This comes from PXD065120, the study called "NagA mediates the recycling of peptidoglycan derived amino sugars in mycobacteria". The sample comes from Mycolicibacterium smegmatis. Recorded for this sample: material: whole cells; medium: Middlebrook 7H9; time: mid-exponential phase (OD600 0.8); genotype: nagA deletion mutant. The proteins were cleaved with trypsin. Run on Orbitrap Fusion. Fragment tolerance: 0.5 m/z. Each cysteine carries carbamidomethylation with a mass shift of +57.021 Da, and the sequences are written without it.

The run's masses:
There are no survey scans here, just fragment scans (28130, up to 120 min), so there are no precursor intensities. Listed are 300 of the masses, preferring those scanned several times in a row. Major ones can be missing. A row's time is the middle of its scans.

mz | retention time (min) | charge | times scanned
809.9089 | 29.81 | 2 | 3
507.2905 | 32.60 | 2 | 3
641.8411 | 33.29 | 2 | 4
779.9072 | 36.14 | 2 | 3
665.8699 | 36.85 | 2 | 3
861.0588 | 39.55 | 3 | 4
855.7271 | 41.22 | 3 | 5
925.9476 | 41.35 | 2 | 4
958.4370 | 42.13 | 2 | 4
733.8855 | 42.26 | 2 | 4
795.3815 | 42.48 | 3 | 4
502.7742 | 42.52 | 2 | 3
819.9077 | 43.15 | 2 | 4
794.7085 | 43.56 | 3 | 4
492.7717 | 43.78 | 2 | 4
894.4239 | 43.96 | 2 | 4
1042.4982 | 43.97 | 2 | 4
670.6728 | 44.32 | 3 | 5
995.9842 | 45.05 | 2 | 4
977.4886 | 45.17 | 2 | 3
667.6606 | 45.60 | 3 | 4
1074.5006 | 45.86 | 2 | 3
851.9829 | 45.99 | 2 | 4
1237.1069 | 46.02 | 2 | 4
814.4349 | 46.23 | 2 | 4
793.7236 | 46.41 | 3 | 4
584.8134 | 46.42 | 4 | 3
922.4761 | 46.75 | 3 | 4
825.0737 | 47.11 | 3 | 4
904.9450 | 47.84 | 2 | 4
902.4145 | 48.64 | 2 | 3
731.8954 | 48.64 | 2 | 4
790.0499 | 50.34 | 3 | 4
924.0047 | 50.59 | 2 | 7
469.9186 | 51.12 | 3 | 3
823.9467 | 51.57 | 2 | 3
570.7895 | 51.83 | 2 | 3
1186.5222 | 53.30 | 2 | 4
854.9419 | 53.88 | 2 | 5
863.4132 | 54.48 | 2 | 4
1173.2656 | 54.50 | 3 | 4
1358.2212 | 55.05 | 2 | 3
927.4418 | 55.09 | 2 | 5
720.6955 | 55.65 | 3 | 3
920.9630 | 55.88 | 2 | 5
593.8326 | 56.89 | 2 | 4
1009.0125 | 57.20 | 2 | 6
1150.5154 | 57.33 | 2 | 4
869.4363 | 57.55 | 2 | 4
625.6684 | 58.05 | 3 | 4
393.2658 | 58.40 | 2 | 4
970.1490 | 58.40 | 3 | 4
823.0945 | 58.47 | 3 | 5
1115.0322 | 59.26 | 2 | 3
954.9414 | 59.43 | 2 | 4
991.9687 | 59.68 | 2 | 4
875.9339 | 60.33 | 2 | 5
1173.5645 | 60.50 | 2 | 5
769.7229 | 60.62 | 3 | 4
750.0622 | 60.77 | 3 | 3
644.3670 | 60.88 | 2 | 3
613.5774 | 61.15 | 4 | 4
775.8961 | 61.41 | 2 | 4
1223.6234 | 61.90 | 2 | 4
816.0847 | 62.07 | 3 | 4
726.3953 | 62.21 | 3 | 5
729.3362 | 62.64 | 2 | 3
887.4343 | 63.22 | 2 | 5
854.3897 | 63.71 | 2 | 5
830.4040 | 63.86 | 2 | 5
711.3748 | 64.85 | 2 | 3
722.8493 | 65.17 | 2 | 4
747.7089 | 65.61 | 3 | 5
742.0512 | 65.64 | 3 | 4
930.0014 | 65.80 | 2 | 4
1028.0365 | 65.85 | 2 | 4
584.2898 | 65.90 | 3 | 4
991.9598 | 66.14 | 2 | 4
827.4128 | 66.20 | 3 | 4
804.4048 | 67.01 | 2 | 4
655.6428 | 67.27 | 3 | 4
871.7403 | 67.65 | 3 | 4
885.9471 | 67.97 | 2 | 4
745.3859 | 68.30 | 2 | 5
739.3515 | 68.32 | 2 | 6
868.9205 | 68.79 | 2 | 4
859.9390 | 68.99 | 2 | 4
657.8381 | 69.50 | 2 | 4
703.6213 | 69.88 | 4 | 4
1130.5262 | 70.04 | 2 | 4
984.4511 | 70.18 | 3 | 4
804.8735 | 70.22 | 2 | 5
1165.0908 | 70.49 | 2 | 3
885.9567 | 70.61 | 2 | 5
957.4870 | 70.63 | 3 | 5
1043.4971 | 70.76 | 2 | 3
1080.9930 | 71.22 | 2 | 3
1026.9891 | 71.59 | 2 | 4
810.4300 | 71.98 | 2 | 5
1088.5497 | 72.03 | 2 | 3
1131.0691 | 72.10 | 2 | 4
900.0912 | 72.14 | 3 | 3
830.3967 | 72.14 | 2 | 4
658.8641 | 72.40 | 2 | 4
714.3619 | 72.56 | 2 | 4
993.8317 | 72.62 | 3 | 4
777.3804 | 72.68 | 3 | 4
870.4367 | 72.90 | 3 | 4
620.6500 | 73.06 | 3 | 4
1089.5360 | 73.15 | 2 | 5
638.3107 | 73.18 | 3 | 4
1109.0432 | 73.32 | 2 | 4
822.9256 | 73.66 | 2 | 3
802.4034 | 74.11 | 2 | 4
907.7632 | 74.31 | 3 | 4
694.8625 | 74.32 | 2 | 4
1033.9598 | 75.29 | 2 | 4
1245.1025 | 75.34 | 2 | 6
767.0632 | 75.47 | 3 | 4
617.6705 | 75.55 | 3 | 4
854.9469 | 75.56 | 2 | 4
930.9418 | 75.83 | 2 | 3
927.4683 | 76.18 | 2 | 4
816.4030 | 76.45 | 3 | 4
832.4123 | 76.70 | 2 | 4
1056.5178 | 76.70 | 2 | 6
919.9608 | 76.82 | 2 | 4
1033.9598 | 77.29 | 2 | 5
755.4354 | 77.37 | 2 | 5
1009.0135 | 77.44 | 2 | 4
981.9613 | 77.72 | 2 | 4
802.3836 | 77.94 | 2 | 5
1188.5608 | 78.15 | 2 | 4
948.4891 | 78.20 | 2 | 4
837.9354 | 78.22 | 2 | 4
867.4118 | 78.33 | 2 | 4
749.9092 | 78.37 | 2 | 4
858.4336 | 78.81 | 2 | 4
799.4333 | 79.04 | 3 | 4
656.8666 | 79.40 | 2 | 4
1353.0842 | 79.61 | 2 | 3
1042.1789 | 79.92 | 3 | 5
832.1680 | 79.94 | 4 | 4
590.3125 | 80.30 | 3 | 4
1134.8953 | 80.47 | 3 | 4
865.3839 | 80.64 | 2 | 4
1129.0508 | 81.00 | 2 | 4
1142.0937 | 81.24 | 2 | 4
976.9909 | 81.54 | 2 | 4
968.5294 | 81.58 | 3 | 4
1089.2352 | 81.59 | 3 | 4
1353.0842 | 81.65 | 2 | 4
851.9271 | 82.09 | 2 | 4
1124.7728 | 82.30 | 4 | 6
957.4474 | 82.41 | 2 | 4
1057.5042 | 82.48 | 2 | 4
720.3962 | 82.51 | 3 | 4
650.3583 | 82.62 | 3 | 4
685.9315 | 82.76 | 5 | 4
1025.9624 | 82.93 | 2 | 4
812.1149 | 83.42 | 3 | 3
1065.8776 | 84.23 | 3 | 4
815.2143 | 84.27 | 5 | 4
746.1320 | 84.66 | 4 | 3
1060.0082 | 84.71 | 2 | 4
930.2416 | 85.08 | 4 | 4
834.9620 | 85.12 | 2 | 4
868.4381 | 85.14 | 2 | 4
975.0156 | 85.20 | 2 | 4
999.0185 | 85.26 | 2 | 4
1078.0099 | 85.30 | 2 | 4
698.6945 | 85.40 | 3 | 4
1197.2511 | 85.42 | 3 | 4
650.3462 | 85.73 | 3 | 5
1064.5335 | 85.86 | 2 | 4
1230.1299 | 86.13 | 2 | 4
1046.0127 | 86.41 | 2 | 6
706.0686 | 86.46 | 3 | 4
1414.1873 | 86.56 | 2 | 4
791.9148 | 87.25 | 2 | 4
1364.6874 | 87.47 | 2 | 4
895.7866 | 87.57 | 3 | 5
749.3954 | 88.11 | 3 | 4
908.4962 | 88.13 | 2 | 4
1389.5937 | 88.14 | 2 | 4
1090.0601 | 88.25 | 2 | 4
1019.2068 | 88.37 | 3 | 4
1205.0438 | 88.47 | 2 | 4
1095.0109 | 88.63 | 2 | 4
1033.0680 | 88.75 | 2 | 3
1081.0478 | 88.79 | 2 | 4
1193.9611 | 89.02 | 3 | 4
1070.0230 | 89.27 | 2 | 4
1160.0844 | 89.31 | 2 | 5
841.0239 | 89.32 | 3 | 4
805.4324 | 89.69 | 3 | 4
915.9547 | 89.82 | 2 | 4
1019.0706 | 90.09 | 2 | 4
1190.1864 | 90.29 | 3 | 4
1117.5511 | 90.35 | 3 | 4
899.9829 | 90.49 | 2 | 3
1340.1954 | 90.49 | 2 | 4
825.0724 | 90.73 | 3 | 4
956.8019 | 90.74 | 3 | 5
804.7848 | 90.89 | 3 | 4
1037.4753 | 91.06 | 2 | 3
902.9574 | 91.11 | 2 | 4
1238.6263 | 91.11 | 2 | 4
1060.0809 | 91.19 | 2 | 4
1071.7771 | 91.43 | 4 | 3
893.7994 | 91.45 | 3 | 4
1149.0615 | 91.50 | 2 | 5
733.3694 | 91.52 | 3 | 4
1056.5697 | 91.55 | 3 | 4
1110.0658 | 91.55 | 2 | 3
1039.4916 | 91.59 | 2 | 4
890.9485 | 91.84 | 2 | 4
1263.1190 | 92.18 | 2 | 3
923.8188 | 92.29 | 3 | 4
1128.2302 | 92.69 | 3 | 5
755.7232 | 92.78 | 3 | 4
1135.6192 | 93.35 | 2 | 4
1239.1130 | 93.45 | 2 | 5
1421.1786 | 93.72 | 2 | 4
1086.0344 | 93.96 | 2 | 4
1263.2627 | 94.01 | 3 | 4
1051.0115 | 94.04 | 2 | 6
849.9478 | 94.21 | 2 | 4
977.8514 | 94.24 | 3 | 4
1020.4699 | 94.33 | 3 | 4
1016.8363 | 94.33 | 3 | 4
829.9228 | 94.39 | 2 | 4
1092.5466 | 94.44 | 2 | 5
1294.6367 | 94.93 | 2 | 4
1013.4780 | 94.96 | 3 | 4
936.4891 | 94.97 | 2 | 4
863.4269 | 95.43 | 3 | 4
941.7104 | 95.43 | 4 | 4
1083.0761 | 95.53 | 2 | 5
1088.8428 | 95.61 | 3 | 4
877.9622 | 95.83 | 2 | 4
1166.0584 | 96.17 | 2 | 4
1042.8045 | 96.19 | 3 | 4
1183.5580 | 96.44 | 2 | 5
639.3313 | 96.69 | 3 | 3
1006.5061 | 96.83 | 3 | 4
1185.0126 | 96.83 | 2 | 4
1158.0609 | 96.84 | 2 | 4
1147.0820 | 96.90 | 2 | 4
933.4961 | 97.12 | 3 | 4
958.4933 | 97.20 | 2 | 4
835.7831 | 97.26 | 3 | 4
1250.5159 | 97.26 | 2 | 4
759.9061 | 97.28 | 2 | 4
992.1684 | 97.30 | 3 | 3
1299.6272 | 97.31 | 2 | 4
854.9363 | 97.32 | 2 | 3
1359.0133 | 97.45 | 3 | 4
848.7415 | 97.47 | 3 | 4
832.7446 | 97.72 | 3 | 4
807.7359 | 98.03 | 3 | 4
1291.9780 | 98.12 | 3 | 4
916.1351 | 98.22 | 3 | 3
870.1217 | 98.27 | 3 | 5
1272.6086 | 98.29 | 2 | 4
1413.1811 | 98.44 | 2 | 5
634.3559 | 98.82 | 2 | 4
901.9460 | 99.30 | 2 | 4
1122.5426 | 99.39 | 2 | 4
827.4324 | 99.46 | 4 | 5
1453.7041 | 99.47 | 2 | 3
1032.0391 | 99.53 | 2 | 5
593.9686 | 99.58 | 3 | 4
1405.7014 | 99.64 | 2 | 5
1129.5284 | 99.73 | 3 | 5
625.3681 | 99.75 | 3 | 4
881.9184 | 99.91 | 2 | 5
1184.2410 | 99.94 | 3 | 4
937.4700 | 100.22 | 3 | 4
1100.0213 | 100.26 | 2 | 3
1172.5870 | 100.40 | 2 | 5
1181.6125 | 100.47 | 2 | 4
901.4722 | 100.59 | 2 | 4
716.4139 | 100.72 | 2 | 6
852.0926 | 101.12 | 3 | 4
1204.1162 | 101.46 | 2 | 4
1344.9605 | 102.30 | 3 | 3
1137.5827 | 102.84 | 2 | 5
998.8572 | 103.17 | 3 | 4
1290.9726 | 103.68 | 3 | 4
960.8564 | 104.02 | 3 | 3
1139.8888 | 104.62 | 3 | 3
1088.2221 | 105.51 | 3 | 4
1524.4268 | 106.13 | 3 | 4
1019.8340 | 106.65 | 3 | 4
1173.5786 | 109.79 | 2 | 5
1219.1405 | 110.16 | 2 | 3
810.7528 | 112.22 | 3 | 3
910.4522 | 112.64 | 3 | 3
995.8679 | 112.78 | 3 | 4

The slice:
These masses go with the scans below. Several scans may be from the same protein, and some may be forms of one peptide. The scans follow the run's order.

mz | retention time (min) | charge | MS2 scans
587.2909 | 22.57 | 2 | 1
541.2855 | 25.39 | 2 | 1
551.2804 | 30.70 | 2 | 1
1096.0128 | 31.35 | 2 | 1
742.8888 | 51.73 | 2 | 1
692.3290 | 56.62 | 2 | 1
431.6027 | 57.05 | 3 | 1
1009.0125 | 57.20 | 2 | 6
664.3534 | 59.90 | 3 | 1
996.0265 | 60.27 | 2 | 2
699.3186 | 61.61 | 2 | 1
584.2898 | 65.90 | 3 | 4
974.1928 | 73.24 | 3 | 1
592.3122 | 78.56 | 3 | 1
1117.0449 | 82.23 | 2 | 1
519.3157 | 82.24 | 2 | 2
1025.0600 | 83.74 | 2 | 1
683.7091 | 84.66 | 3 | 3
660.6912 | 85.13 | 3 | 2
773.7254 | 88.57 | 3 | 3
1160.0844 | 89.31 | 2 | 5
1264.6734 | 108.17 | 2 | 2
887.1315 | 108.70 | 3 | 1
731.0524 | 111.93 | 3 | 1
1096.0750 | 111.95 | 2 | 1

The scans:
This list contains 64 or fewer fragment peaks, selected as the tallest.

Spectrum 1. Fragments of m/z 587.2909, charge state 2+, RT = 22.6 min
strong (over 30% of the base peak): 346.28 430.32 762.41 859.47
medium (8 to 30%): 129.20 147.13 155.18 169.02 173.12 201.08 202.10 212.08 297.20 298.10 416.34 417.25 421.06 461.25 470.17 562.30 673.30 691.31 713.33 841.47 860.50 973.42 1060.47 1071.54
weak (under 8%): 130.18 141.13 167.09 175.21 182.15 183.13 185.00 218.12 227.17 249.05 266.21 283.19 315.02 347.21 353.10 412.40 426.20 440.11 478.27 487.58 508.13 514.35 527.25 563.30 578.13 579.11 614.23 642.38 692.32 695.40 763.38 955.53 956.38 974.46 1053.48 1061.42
Sequence: LSNPAETDGAAK 99%
Ions assigned: 859.47 -> y9, 430.32 -> y9++, 346.28 -> y4 or y7++, 762.41 -> y8, 691.31 -> y7, 461.25 -> y5, 562.30 -> y6, 298.10 -> b3-NH3, 860.50 -> y9 M+1, 173.12 -> a2, 973.42 -> y10, 201.08 -> b2, 673.30 -> y7-H2O, 1060.47 -> y11, 129.20 -> y1-H2O, 147.13 -> y1, 713.33 -> b7, 297.20 -> b3-H2O, 841.47 -> y9-H2O, 563.30 -> y6 M+1, 695.40 -> b7-H2O, 183.13 -> b2-H2O, 763.38 -> y8 M+1, 692.32 -> y7 M+1, 1061.42 -> y11 M+1, 218.12 -> y2, 955.53 -> y10-H2O, 974.46 -> y10 M+1

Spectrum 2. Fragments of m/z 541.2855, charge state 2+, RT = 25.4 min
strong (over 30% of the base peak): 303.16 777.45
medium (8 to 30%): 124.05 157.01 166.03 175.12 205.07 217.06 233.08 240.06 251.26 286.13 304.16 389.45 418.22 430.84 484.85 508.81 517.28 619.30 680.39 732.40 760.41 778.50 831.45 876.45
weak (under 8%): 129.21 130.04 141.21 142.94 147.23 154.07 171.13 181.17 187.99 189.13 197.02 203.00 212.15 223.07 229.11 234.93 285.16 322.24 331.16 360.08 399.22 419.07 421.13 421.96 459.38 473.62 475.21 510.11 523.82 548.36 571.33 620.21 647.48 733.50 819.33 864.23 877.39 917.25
Sequence: IHALVDEER 98%
Ions assigned: 304.16 -> y2 or b3-H2O, 831.45 -> y7, 251.26 -> b2, 484.85 -> y8++, 175.12 -> y1, 233.08 -> b2-H2O, 760.41 -> y6, 286.13 -> y2-H2O, 322.24 -> b3, 548.36 -> y4

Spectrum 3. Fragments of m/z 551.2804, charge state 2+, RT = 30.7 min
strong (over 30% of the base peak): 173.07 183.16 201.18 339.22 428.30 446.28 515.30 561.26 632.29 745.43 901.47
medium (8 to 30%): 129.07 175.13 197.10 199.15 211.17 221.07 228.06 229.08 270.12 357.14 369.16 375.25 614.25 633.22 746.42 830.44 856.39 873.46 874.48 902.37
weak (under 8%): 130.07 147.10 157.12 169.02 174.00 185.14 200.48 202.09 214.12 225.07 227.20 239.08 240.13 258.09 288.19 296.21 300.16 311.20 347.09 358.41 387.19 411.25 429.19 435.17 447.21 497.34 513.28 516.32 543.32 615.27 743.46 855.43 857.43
Sequence: EVQLADAAER 99%
Ions assigned: 201.18 -> a2, 632.29 -> y6, 745.43 -> y7, 446.28 -> y4, 339.22 -> b3-H2O, 561.26 -> y5, 211.17 -> b2-H2O, 175.13 -> y1, 357.14 -> b3, 873.46 -> y8, 746.42 -> y7 M+1, 856.39 -> y8-NH3, 375.25 -> y3, 614.25 -> y6-H2O, 633.22 -> y6 M+1, 229.08 -> b2, 855.43 -> y8-H2O, 513.28 -> a5, 543.32 -> y5-H2O, 447.21 -> y4 M+1, 857.43 -> y8-NH3 M+1, 157.12 -> y1-H2O

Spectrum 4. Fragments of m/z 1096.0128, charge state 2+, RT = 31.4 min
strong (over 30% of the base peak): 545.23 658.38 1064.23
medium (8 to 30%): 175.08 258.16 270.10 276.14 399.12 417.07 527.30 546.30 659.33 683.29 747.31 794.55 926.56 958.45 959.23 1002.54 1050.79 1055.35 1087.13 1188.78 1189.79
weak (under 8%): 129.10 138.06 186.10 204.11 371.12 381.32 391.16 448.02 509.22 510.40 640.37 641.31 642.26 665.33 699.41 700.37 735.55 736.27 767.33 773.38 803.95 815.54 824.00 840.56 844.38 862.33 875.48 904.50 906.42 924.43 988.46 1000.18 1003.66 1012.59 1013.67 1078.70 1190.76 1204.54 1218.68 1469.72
Sequence: M[Oxidation]RQEADKLTEEADLPGDEK 99%
Ions assigned: 545.23 -> y5, 658.38 -> y6, 1087.13 -> parent-H2O++, 958.45 -> b17++, 747.31 -> b6, 276.14 -> y2 or a2, 527.30 -> y5-H2O, 258.16 -> y2-H2O, 546.30 -> y5 M+1, 659.33 -> y6 M+1, 773.38 -> y7, 988.46 -> b8, 448.02 -> y4, 640.37 -> y6-H2O, 844.38 -> y8, 875.48 -> b7, 129.10 -> y1-H2O, 391.16 -> y3, 1218.68 -> b10

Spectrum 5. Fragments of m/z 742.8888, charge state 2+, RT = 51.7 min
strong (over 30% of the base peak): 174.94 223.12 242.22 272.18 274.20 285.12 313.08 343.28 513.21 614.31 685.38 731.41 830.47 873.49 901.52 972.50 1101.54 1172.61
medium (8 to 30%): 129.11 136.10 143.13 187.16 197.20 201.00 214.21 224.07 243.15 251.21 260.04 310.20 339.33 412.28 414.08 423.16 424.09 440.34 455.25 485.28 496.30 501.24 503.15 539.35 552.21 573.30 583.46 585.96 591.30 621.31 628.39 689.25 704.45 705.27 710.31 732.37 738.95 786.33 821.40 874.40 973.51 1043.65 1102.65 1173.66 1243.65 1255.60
Sequence: AAVAAEAAVVENDVR 99%
Ions assigned: 972.50 -> y9, 274.20 -> y2, 901.52 -> y8, 242.22 -> b3, 614.31 -> y5-H2O, 513.21 -> b6, 1172.61 -> y11, 731.41 -> y6, 1101.54 -> y10, 830.47 -> y7, 313.08 -> b4, 732.37 -> y6 M+1, 1173.66 -> y11 M+1, 143.13 -> b2, 1243.65 -> y12, 485.28 -> a6 or y4-H2O, 973.51 -> y9 M+1, 214.21 -> a3, 1102.65 -> y10 M+1, 503.15 -> y4

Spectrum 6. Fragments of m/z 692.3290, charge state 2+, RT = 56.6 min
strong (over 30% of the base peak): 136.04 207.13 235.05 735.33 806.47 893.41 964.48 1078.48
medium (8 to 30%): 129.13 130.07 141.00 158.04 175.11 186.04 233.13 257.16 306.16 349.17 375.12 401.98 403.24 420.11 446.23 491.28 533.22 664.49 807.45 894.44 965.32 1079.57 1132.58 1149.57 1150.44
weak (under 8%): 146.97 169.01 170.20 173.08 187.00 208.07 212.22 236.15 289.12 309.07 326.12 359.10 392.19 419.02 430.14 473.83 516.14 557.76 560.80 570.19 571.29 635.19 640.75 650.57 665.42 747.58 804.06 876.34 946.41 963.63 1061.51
Sequence: AYANASAAMNLMR 99%
Ions assigned: 893.41 -> y8, 207.13 -> a2, 136.04 -> imm(Y), 235.05 -> b2, 1078.48 -> y10, 735.33 -> y6, 806.47 -> y7, 964.48 -> y9, 894.44 -> y8 M+1, 1149.57 -> y11, 306.16 -> y2 or b3, 175.11 -> y1, 664.49 -> y5, 807.45 -> y7 M+1, 1079.57 -> y10 M+1, 1150.44 -> y11 M+1, 533.22 -> y4, 1132.58 -> y11-NH3, 420.11 -> b4, 403.24 -> b4-NH3, 491.28 -> b5, 158.04 -> y1-NH3, 392.19 -> a4, 876.34 -> y8-NH3, 665.42 -> y5 M+1, 946.41 -> y9-H2O, 516.14 -> y4-NH3

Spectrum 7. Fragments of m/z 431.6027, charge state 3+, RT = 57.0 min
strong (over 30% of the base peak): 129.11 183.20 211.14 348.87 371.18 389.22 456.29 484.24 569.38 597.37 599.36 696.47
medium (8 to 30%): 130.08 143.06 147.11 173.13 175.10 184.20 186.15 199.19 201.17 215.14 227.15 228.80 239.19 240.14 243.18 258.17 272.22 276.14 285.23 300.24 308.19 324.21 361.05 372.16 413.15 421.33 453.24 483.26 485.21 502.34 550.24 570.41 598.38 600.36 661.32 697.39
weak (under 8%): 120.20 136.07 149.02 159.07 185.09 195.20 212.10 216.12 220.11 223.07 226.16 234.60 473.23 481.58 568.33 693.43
Sequence: VRDLLPPIIEK 99%
Ions assigned: 371.18 -> b3, 484.24 -> b4, 597.37 -> b5 or y10++, 389.22 -> y3, 696.47 -> y6, 599.36 -> y5, 348.87 -> y6++, 485.21 -> b4 M+1, 147.11 -> y1, 697.39 -> y6 M+1, 276.14 -> y2, 300.24 -> y5++, 258.17 -> y2-H2O, 600.36 -> y5 M+1, 502.34 -> y4, 195.20 -> y3++

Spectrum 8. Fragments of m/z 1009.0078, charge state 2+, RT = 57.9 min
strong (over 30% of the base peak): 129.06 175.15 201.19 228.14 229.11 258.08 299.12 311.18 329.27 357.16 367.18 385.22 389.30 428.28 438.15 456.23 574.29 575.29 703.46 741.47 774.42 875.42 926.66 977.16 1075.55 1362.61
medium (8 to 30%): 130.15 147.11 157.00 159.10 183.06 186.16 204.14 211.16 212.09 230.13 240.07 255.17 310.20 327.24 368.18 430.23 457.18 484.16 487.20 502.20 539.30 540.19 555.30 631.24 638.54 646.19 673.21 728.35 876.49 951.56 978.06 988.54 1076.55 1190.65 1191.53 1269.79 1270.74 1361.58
Sequence: EVVGAVTGNDSLTAEGQLEK 99%
Ions assigned: 201.19 -> a2, 456.23 -> b5, 229.11 -> b2, 574.29 -> y5, 367.18 -> b4-H2O, 357.16 -> a4, 875.42 -> y8, 428.28 -> a5, 129.06 -> y1-H2O, 703.46 -> y6, 438.15 -> b5-H2O, 774.42 -> y7, 389.30 -> y3, 1075.55 -> y10, 385.22 -> b4, 1362.61 -> y13 M+1, 1361.58 -> y13, 310.20 -> b3-H2O, 1190.65 -> y11, 876.49 -> y8 M+1, 211.16 -> b2-H2O, 988.54 -> y9, 1191.53 -> y11 M+1, 1076.55 -> y10 M+1, 147.11 -> y1, 457.18 -> b5 M+1, 555.30 -> b6

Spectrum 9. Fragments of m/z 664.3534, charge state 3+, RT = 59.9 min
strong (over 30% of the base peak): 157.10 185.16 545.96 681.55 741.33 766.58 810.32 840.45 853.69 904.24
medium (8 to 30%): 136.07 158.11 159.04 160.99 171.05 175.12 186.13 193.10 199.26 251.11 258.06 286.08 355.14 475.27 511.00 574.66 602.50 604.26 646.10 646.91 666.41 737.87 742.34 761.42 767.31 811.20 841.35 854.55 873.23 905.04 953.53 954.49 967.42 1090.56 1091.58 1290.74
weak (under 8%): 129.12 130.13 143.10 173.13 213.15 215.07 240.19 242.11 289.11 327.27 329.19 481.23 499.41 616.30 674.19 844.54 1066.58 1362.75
Sequence: ALTSSGLASLHLVHEWNR 99%
Ions assigned: 157.10 -> a2 or y1-H2O, 904.24 -> y16++, 810.32 -> y14++, 185.16 -> b2, 741.33 -> y5, 681.55 -> y11++, 840.45 -> y6, 766.58 -> y13++, 853.69 -> y15++, 545.96 -> y8++, 953.53 -> y7, 1090.56 -> y8, 646.10 -> y10++, 475.27 -> y3, 1091.58 -> y8 M+1, 841.35 -> y6 M+1, 159.04 -> imm(W), 604.26 -> y4, 175.12 -> y1, 602.50 -> y9++, 742.34 -> y5 M+1, 286.08 -> b3, 1290.74 -> y10, 355.14 -> b4-H2O, 737.87 -> y12++, 511.00 -> b11-H2O++, 499.41 -> b6-H2O, 844.54 -> y15-H2O++, 289.11 -> y2

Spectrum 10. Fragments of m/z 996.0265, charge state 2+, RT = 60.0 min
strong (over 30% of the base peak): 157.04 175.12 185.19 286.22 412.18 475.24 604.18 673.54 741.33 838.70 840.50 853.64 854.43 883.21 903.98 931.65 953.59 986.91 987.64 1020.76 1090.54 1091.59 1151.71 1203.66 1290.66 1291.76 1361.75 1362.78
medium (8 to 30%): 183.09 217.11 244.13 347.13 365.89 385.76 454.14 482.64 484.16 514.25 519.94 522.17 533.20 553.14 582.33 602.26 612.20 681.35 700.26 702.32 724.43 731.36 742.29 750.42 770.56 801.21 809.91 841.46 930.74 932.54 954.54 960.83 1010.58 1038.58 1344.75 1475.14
The same neutral mass as scan 9, in a different charge state and at about the same time. Shared peaks include that scan's y6, y7, y8, y10, y11++, y14++, y15++ and y16++.
Sequence: ALTSSGLASLHLVHEWNR 99%
Ions assigned: 1090.54 -> y8, 840.50 -> y6, 953.59 -> y7, 741.33 -> y5, 903.98 -> y16++, 175.12 -> y1, 286.22 -> b3, 604.18 -> y4, 1290.66 -> y10, 475.24 -> y3, 1361.75 -> y11, 1291.76 -> y10 M+1, 853.64 -> y15++, 157.04 -> a2 or y1-H2O, 986.91 -> parent-H2O++, 1151.71 -> b12, 1203.66 -> y9, 185.19 -> b2, 1362.78 -> y11 M+1, 1091.59 -> y8 M+1, 681.35 -> y11++, 960.83 -> y17++, 1038.58 -> b11, 742.29 -> y5 M+1, 1010.58 -> a11, 612.20 -> b7-H2O, 954.54 -> y7 M+1, 602.26 -> y9++ or a7, 519.94 -> b11++, 1344.75 -> y11-NH3, 841.46 -> y6 M+1, 809.91 -> y14++

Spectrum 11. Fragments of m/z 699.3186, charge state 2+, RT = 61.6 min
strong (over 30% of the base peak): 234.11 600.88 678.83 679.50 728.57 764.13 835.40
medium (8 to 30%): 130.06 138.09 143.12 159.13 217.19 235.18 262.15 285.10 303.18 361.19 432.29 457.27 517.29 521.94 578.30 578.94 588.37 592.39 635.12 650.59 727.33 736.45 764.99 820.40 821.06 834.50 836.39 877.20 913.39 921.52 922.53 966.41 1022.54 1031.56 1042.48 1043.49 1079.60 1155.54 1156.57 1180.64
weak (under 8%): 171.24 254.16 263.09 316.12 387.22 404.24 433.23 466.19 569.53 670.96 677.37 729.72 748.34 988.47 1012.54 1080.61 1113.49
Sequence: GLNFMSACGVADR 90%
Ions assigned: 835.40 -> y8, 517.29 -> y5, 966.41 -> y9, 432.29 -> b4, 361.19 -> y3, 285.10 -> b3, 143.12 -> a2, 836.39 -> y8 M+1, 748.34 -> y7, 670.96 -> y12++, 677.37 -> y6, 171.24 -> b2, 404.24 -> a4, 1113.49 -> y10

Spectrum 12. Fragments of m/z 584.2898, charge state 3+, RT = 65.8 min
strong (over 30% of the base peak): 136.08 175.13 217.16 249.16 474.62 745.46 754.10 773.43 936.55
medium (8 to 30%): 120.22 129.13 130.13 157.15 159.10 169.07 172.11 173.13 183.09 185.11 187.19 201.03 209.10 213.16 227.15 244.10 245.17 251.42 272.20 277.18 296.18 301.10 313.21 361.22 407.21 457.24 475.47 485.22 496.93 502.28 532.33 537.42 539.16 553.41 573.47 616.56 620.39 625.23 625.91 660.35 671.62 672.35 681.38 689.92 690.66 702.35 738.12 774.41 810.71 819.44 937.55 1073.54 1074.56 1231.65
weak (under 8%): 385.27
Sequence: LYDQSAHYLWIGER 99%
Ions assigned: 136.08 -> imm(Y), 249.16 -> a2, 175.13 -> y1, 773.43 -> y6, 936.55 -> y7, 660.35 -> y5, 738.12 -> y12++, 159.10 -> imm(W), 537.42 -> y8++ or b9-H2O++, 1073.54 -> y8, 819.44 -> y13++, 361.22 -> y3, 937.55 -> y7 M+1, 502.28 -> b4-H2O, 1074.56 -> y8 M+1, 774.41 -> y6 M+1, 277.18 -> b2, 157.15 -> y1-H2O, 1231.65 -> y10, 616.56 -> y10++, 457.24 -> y4-NH3

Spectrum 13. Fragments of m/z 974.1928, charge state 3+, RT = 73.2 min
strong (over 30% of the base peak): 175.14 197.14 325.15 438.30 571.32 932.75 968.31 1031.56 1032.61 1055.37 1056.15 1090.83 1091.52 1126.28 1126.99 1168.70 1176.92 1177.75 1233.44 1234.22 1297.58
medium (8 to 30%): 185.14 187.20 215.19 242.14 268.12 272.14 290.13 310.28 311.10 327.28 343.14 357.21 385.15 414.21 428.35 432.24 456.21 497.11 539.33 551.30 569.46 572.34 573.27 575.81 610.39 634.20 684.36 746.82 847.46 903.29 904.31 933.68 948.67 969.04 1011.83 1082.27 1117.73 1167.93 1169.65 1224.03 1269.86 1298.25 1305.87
Sequence: LTIGALTAASSAGTTLGEHHPHLLPLADR 99%
Ions assigned: 1176.92 -> y23++, 1031.56 -> y9, 1090.83 -> y21++, 1055.37 -> y20++, 1126.28 -> y22++, 1032.61 -> y9 M+1, 175.14 -> y1, 1297.58 -> y26++, 571.32 -> y5, 438.30 -> b5-H2O, 1233.44 -> y24++, 932.75 -> y17++, 1168.70 -> y10, 197.14 -> b2-H2O, 215.19 -> b2, 456.21 -> b5, 1011.83 -> y19++, 187.20 -> a2, 684.36 -> y6, 343.14 -> y3-H2O, 551.30 -> b6-H2O, 1305.87 -> y11, 385.15 -> b4, 572.34 -> y5 M+1, 290.13 -> y2, 272.14 -> y2-H2O, 1169.65 -> y10 M+1, 310.28 -> b3-H2O, 1224.03 -> b25++ or y24-H2O++, 569.46 -> b6 or y15+++

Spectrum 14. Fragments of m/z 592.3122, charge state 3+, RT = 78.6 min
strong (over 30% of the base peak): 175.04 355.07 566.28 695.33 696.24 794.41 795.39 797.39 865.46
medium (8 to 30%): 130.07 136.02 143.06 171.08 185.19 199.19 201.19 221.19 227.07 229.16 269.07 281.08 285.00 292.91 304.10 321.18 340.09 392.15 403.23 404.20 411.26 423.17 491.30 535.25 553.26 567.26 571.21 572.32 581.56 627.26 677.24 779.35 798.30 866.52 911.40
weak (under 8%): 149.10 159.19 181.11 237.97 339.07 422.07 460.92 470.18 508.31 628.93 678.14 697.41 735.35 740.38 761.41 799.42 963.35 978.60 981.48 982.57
Sequence: LGPTTTPELAVEYVER 99%
Ions assigned: 695.33 -> y5, 566.28 -> y4, 794.41 -> y6, 175.04 -> y1, 696.24 -> y5 M+1, 865.46 -> y7, 797.39 -> b8, 866.52 -> y7 M+1, 567.26 -> y4 M+1, 136.02 -> imm(Y), 403.23 -> y3, 553.26 -> b6-H2O, 171.08 -> b2, 571.21 -> b6, 304.10 -> y2, 143.06 -> a2, 798.30 -> b8 M+1, 491.30 -> b10++, 779.35 -> b8-H2O, 404.20 -> y3 M+1, 978.60 -> y8, 470.18 -> b5, 981.48 -> b10

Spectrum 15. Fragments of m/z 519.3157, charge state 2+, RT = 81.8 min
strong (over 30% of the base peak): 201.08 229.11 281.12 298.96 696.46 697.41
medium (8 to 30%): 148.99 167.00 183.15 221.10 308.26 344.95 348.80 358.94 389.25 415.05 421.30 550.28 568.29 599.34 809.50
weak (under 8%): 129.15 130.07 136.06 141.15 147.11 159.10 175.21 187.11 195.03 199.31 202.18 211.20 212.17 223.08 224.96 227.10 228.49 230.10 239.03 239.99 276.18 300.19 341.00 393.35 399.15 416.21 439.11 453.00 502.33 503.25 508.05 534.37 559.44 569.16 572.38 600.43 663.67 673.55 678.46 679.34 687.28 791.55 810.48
Against scan 7, the neutral mass is about 255.17 Da lighter. Recurring here: scan 7's y1, y2, y3, y4, y5, y6 and y6++. Shifted by that mass: that scan's b4 to 229.11 (b2 here).
Sequence: DLLPPIIEK 99%
Ions assigned: 696.46 -> y6, 201.08 -> a2, 229.11 -> b2, 697.41 -> y6 M+1, 599.34 -> y5, 348.80 -> y6++, 421.30 -> b4-H2O, 389.25 -> y3, 809.50 -> y7, 211.20 -> b2-H2O, 678.46 -> y6-H2O, 600.43 -> y5 M+1, 276.18 -> y2, 129.15 -> y1-H2O, 147.11 -> y1, 810.48 -> y7 M+1, 502.33 -> y4, 791.55 -> y7-H2O

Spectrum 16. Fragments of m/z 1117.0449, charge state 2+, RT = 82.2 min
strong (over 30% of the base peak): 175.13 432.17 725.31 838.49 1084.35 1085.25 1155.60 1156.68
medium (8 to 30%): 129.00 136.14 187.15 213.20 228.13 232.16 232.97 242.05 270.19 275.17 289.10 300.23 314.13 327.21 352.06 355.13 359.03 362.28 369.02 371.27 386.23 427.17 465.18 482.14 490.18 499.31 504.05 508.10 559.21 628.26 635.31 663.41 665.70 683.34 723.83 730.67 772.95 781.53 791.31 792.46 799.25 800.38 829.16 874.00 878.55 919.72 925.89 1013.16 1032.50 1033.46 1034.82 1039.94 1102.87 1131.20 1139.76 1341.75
Sequence: FYGSAHAGTWPYGLPELPGGR 99%
Ions assigned: 1155.60 -> y11, 175.13 -> y1, 725.31 -> y7, 1156.68 -> y11 M+1, 838.49 -> y8, 386.23 -> y4, 136.14 -> imm(Y), 635.31 -> a6, 499.31 -> y5, 628.26 -> y6, 1341.75 -> y12, 791.31 -> b8, 663.41 -> b6, 427.17 -> a4, 232.16 -> y2, 289.10 -> y3

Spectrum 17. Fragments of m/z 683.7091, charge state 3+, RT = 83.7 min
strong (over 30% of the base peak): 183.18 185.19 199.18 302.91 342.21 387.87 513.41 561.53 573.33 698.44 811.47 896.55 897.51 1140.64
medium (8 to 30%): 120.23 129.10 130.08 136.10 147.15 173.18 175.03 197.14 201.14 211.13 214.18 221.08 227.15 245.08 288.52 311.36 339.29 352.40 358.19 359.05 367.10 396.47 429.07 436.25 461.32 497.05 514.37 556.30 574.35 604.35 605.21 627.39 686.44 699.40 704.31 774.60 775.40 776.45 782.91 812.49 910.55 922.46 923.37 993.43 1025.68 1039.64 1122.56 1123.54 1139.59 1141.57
Sequence: QLDGAHVAFAEVIANPIGVK 99%
Ions assigned: 698.44 -> y7, 513.41 -> y5, 811.47 -> y8, 561.53 -> b11-H2O++, 605.21 -> b6-NH3, 704.31 -> b7-NH3, 699.40 -> y7 M+1, 129.10 -> y1-H2O, 812.49 -> y8 M+1, 214.18 -> a2, 782.91 -> y15++, 775.40 -> b8-NH3, 627.39 -> y6, 922.46 -> b9-NH3, 514.37 -> y5 M+1, 910.55 -> y9, 147.15 -> y1, 604.35 -> b6-H2O, 1039.64 -> y10, 1139.59 -> b11, 120.23 -> imm(F), 776.45 -> b8-NH3 M+1, 556.30 -> y11++, 923.37 -> b9-NH3 M+1

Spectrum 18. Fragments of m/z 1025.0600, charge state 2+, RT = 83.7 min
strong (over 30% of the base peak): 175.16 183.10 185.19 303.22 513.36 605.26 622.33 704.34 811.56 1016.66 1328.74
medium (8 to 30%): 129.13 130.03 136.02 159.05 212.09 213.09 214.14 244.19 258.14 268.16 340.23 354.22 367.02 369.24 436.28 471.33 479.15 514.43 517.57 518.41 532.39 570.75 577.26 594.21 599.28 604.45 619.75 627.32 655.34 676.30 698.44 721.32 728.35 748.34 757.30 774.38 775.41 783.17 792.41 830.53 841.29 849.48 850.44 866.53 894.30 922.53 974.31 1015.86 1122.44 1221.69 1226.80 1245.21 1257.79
The same neutral mass as scan 17, in a different charge state and at about the same time. Shared peaks include that scan's y5, y6, y7, y8 and y15++.
Sequence: QLDGAHVAFAEVIANPIGVK 99%
Ions assigned: 513.36 -> y5, 605.26 -> b6-NH3, 303.22 -> y3, 704.34 -> b7-NH3, 1328.74 -> y13, 811.56 -> y8, 622.33 -> b6, 792.41 -> b8, 721.32 -> b7, 783.17 -> y15++, 627.32 -> y6, 1257.79 -> y12, 514.43 -> y5 M+1, 214.14 -> a2, 775.41 -> b8-NH3, 129.13 -> y1-H2O, 698.44 -> y7, 1221.69 -> b12-NH3, 922.53 -> b9-NH3, 774.38 -> b8-H2O, 340.23 -> b3-NH3

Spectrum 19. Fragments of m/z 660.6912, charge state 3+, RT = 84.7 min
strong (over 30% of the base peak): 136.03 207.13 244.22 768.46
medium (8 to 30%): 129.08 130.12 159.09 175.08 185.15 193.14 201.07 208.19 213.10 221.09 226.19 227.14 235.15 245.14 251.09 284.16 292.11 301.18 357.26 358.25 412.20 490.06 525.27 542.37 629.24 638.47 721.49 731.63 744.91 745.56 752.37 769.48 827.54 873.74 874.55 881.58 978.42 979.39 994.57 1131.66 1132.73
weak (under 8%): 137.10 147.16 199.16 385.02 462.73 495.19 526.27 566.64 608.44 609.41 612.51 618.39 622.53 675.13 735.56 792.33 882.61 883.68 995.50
Sequence: AYGAEPFIHLLPEGQLPK 99%
Ions assigned: 136.03 -> imm(Y), 207.13 -> a2, 244.22 -> y2, 768.46 -> y7, 292.11 -> b3, 873.74 -> y16++, 235.15 -> b2, 881.58 -> y8, 129.08 -> y1-H2O, 994.57 -> y9, 227.14 -> y2-NH3, 744.91 -> y13++, 226.19 -> y2-H2O, 542.37 -> y5, 769.48 -> y7 M+1, 1131.66 -> y10, 357.26 -> y3, 566.64 -> y10++, 882.61 -> y8 M+1, 147.16 -> y1, 385.02 -> y7++, 995.50 -> y9 M+1

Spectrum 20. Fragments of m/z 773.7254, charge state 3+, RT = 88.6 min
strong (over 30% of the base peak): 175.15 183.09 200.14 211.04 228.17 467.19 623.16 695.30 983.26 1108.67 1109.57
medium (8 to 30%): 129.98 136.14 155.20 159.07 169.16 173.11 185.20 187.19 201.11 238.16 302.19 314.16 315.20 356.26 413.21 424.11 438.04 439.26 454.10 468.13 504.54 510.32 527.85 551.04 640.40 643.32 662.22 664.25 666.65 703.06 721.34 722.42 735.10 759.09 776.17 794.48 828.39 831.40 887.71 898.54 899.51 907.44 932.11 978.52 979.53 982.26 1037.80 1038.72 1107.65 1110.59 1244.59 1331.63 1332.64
Sequence: NLQTAEIFASHEALVLDYER 99%
Ions assigned: 200.14 -> a2, 467.19 -> y3, 695.30 -> y5, 175.15 -> y1, 623.16 -> y10++, 228.17 -> b2, 211.04 -> b2-NH3, 978.52 -> y8, 1331.63 -> y11, 666.65 -> y11++, 899.51 -> b8-H2O, 932.11 -> y16++, 794.48 -> y6, 1332.64 -> y11 M+1, 907.44 -> y7, 136.14 -> imm(Y), 356.26 -> b3, 1107.65 -> y9, 510.32 -> b5-H2O, 1244.59 -> y10, 439.26 -> b4-H2O, 468.13 -> y3 M+1

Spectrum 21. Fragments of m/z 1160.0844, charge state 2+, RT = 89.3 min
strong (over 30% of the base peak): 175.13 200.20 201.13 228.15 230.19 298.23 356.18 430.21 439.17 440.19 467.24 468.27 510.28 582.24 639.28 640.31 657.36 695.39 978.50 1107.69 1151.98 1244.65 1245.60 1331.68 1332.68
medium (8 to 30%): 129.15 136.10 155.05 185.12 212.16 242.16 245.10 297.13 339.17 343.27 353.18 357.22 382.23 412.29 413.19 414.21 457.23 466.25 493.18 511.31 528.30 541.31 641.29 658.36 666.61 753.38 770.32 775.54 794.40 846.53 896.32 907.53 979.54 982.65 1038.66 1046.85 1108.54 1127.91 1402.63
The same neutral mass as scan 20, at another charge. Recurring here: scan 20's y5, y6, y7, y8, y9, y10, y11 and y11++.
Sequence: NLQTAEIFASHEALVLDYER 99%
Ions assigned: 467.24 -> y3, 200.20 -> a2, 175.13 -> y1, 356.18 -> b3, 228.15 -> b2, 978.50 -> y8, 1244.65 -> y10, 439.17 -> b4-H2O, 1107.69 -> y9, 1332.68 -> y11 M+1, 1331.68 -> y11, 640.31 -> b6-NH3, 657.36 -> b6, 695.39 -> y5, 468.27 -> y3 M+1, 510.28 -> b5-H2O, 1245.60 -> y10 M+1, 639.28 -> b6-H2O, 582.24 -> y4, 794.40 -> y6, 982.65 -> y17++, 979.54 -> y8 M+1, 457.23 -> b4, 666.61 -> y11++, 1402.63 -> y12, 1108.54 -> y9 M+1, 136.10 -> imm(Y), 907.53 -> y7, 528.30 -> b5, 339.17 -> b3-NH3, 770.32 -> b7, 1046.85 -> y18++, 775.54 -> y13++, 753.38 -> b7-NH3

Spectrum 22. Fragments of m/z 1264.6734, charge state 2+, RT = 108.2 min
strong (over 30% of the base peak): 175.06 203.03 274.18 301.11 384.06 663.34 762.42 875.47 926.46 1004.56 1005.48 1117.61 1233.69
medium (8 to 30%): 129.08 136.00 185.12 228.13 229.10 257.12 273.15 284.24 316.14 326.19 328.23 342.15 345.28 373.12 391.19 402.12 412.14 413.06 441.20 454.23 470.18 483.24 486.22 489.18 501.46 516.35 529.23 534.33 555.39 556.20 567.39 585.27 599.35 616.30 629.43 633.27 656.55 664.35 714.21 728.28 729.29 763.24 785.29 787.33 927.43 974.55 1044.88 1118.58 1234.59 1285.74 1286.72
Sequence: NWTVDIPIDQLPPLPPLSDELR 90%
Ions assigned: 1233.69 -> y11, 926.46 -> y8, 175.06 -> y1, 301.11 -> b2, 384.06 -> b3-H2O, 616.30 -> b5, 1234.59 -> y11 M+1, 273.15 -> a2, 927.43 -> y8 M+1, 483.24 -> b4-H2O, 402.12 -> b3

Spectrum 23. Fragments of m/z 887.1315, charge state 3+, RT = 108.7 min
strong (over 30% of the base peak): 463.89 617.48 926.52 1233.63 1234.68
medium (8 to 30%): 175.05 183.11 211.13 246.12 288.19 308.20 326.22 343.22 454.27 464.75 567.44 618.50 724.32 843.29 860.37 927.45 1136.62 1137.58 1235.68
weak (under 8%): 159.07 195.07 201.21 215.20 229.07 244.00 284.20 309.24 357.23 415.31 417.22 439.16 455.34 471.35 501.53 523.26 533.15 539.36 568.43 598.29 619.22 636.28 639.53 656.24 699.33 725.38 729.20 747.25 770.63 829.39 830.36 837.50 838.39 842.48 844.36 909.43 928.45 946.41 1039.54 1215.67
Relative to scan 22, the neutral mass is about 131.04 Da heavier. Recurring here: that scan's y1, y8 and y11. Moved by the same mass: that scan's b3 to 533.15 (b4 here), b5 to 747.25 (b6 here).
Sequence: MNWTVDIPIDQLPPLPPLSDELR 99%
Ions assigned: 617.48 -> y11++, 1233.63 -> y11, 926.52 -> y8, 1234.68 -> y11 M+1, 463.89 -> y8++, 927.45 -> y8 M+1, 1136.62 -> y10, 1137.58 -> y10 M+1, 288.19 -> y2, 843.29 -> b7-NH3 or y15-H2O++, 175.05 -> y1, 860.37 -> b7, 246.12 -> b2, 417.22 -> y3, 159.07 -> imm(W), 747.25 -> b6, 829.39 -> y7, 619.22 -> y5, 1039.54 -> y9, 533.15 -> b4, 229.07 -> b2-NH3, 909.43 -> y8-NH3, 1215.67 -> y11-H2O

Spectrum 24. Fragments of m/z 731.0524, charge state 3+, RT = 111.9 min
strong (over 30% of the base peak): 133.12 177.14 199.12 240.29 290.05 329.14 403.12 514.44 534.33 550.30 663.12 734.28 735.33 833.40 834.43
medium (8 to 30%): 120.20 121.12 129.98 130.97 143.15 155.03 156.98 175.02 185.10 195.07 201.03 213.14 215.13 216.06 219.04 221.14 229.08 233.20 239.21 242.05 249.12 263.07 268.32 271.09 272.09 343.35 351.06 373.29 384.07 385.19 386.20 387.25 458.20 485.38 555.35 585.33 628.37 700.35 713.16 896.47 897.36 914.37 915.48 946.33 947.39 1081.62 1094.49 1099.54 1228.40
Sequence: LNTQQSLELAFLVAEMLRD 98%
Ions assigned: 734.28 -> y6, 833.40 -> y7, 663.12 -> y5, 735.33 -> y6 M+1, 834.43 -> y7 M+1, 534.33 -> y4, 290.05 -> y2, 403.12 -> y3, 514.44 -> b9++, 329.14 -> b3, 946.33 -> y8, 897.36 -> b8-NH3, 914.37 -> b8, 272.09 -> y2-H2O, 947.39 -> y8 M+1, 915.48 -> b8 M+1, 585.33 -> b5

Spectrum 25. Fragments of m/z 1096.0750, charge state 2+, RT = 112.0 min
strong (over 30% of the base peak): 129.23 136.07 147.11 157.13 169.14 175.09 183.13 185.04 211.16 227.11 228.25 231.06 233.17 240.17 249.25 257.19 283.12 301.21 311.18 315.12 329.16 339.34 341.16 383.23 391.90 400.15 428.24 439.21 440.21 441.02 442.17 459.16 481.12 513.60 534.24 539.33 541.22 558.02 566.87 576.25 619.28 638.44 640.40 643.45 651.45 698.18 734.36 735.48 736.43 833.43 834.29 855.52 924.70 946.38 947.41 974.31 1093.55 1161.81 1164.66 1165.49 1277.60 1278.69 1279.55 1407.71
The same neutral mass as scan 24, at another charge and at about the same time. Shared peaks include scan 24's b3, y4, y6, y7 and y8.
Sequence: LNTQQSLELAFLVAEMLRD 99%
Ions assigned: 734.36 -> y6, 1164.66 -> y10, 311.18 -> b3-H2O, 1093.55 -> y9, 833.43 -> y7, 439.21 -> b4-H2O, 1165.49 -> y10 M+1, 1277.60 -> y11, 228.25 -> b2, 329.16 -> b3, 946.38 -> y8, 301.21 -> a3, 735.48 -> y6 M+1, 534.24 -> y4, 834.29 -> y7 M+1

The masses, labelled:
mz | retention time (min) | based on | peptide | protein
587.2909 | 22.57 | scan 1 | LSNPAETDGAAK | aroG
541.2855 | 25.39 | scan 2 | IHALVDEER | bluB
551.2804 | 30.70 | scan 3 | EVQLADAAER | CsbD-like protein (I7G6X8)
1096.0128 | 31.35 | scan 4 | M[Oxidation]RQEADKLTEEADLPGDEK | CsbD-like protein (I7G6X8)
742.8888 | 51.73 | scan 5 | AAVAAEAAVVENDVR | CsbD-like protein (I7G6X8)
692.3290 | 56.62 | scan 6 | AYANASAAMNLMR | aroG
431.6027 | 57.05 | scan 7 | VRDLLPPIIEK | aroG
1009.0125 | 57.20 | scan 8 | EVVGAVTGNDSLTAEGQLEK | CsbD-like protein (I7G6X8)
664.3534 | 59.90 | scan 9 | ALTSSGLASLHLVHEWNR | aroG
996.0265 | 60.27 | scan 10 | ALTSSGLASLHLVHEWNR | aroG
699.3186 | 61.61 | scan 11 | GLNFMSACGVADR | aroG
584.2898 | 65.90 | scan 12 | LYDQSAHYLWIGER | aroG
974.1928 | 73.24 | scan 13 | LTIGALTAASSAGTTLGEHHPHLLPLADR | argC
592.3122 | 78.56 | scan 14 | LGPTTTPELAVEYVER | aroG
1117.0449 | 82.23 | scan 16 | FYGSAHAGTWPYGLPELPGGR | argC
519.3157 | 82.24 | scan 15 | DLLPPIIEK | aroG
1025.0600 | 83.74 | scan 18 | QLDGAHVAFAEVIANPIGVK | aroG
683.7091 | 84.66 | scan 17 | QLDGAHVAFAEVIANPIGVK | aroG
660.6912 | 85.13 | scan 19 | AYGAEPFIHLLPEGQLPK | argC
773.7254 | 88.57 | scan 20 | NLQTAEIFASHEALVLDYER | aroG
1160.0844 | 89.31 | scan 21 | NLQTAEIFASHEALVLDYER | aroG
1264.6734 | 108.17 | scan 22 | NWTVDIPIDQLPPLPPLSDELR | aroG
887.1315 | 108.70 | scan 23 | MNWTVDIPIDQLPPLPPLSDELR | aroG
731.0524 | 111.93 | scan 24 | LNTQQSLELAFLVAEMLRD | aroG
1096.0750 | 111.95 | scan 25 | LNTQQSLELAFLVAEMLRD | aroG

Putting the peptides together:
- Scans 1, 6, 7, 9, 10, 11, 12, 14, 15, 17, 18, 20, 21, 22, 23, 24 and 25: 13 peptides of Phospho-2-dehydro-3-deoxyheptonate aldolase AroG (aroG, A0R033). These scans cover residues 1-23, 172-202, 224-256, 261-286, 289-324, 345-355 and 446-464 of its 464 residues.
- Scans 3, 4, 5 and 8: 4 peptides of CsbD-like protein (MSMEI_1907, I7G6X8). These scans cover residues 62-81, 120-134, 166-175 and 209-227 of its 227 residues.
- Scans 13, 16 and 19: 3 peptides of N-acetyl-gamma-glutamyl-phosphate reductase (argC, I7GAG8). These scans cover residues 32-60, 115-135 and 263-280 of its 343 residues.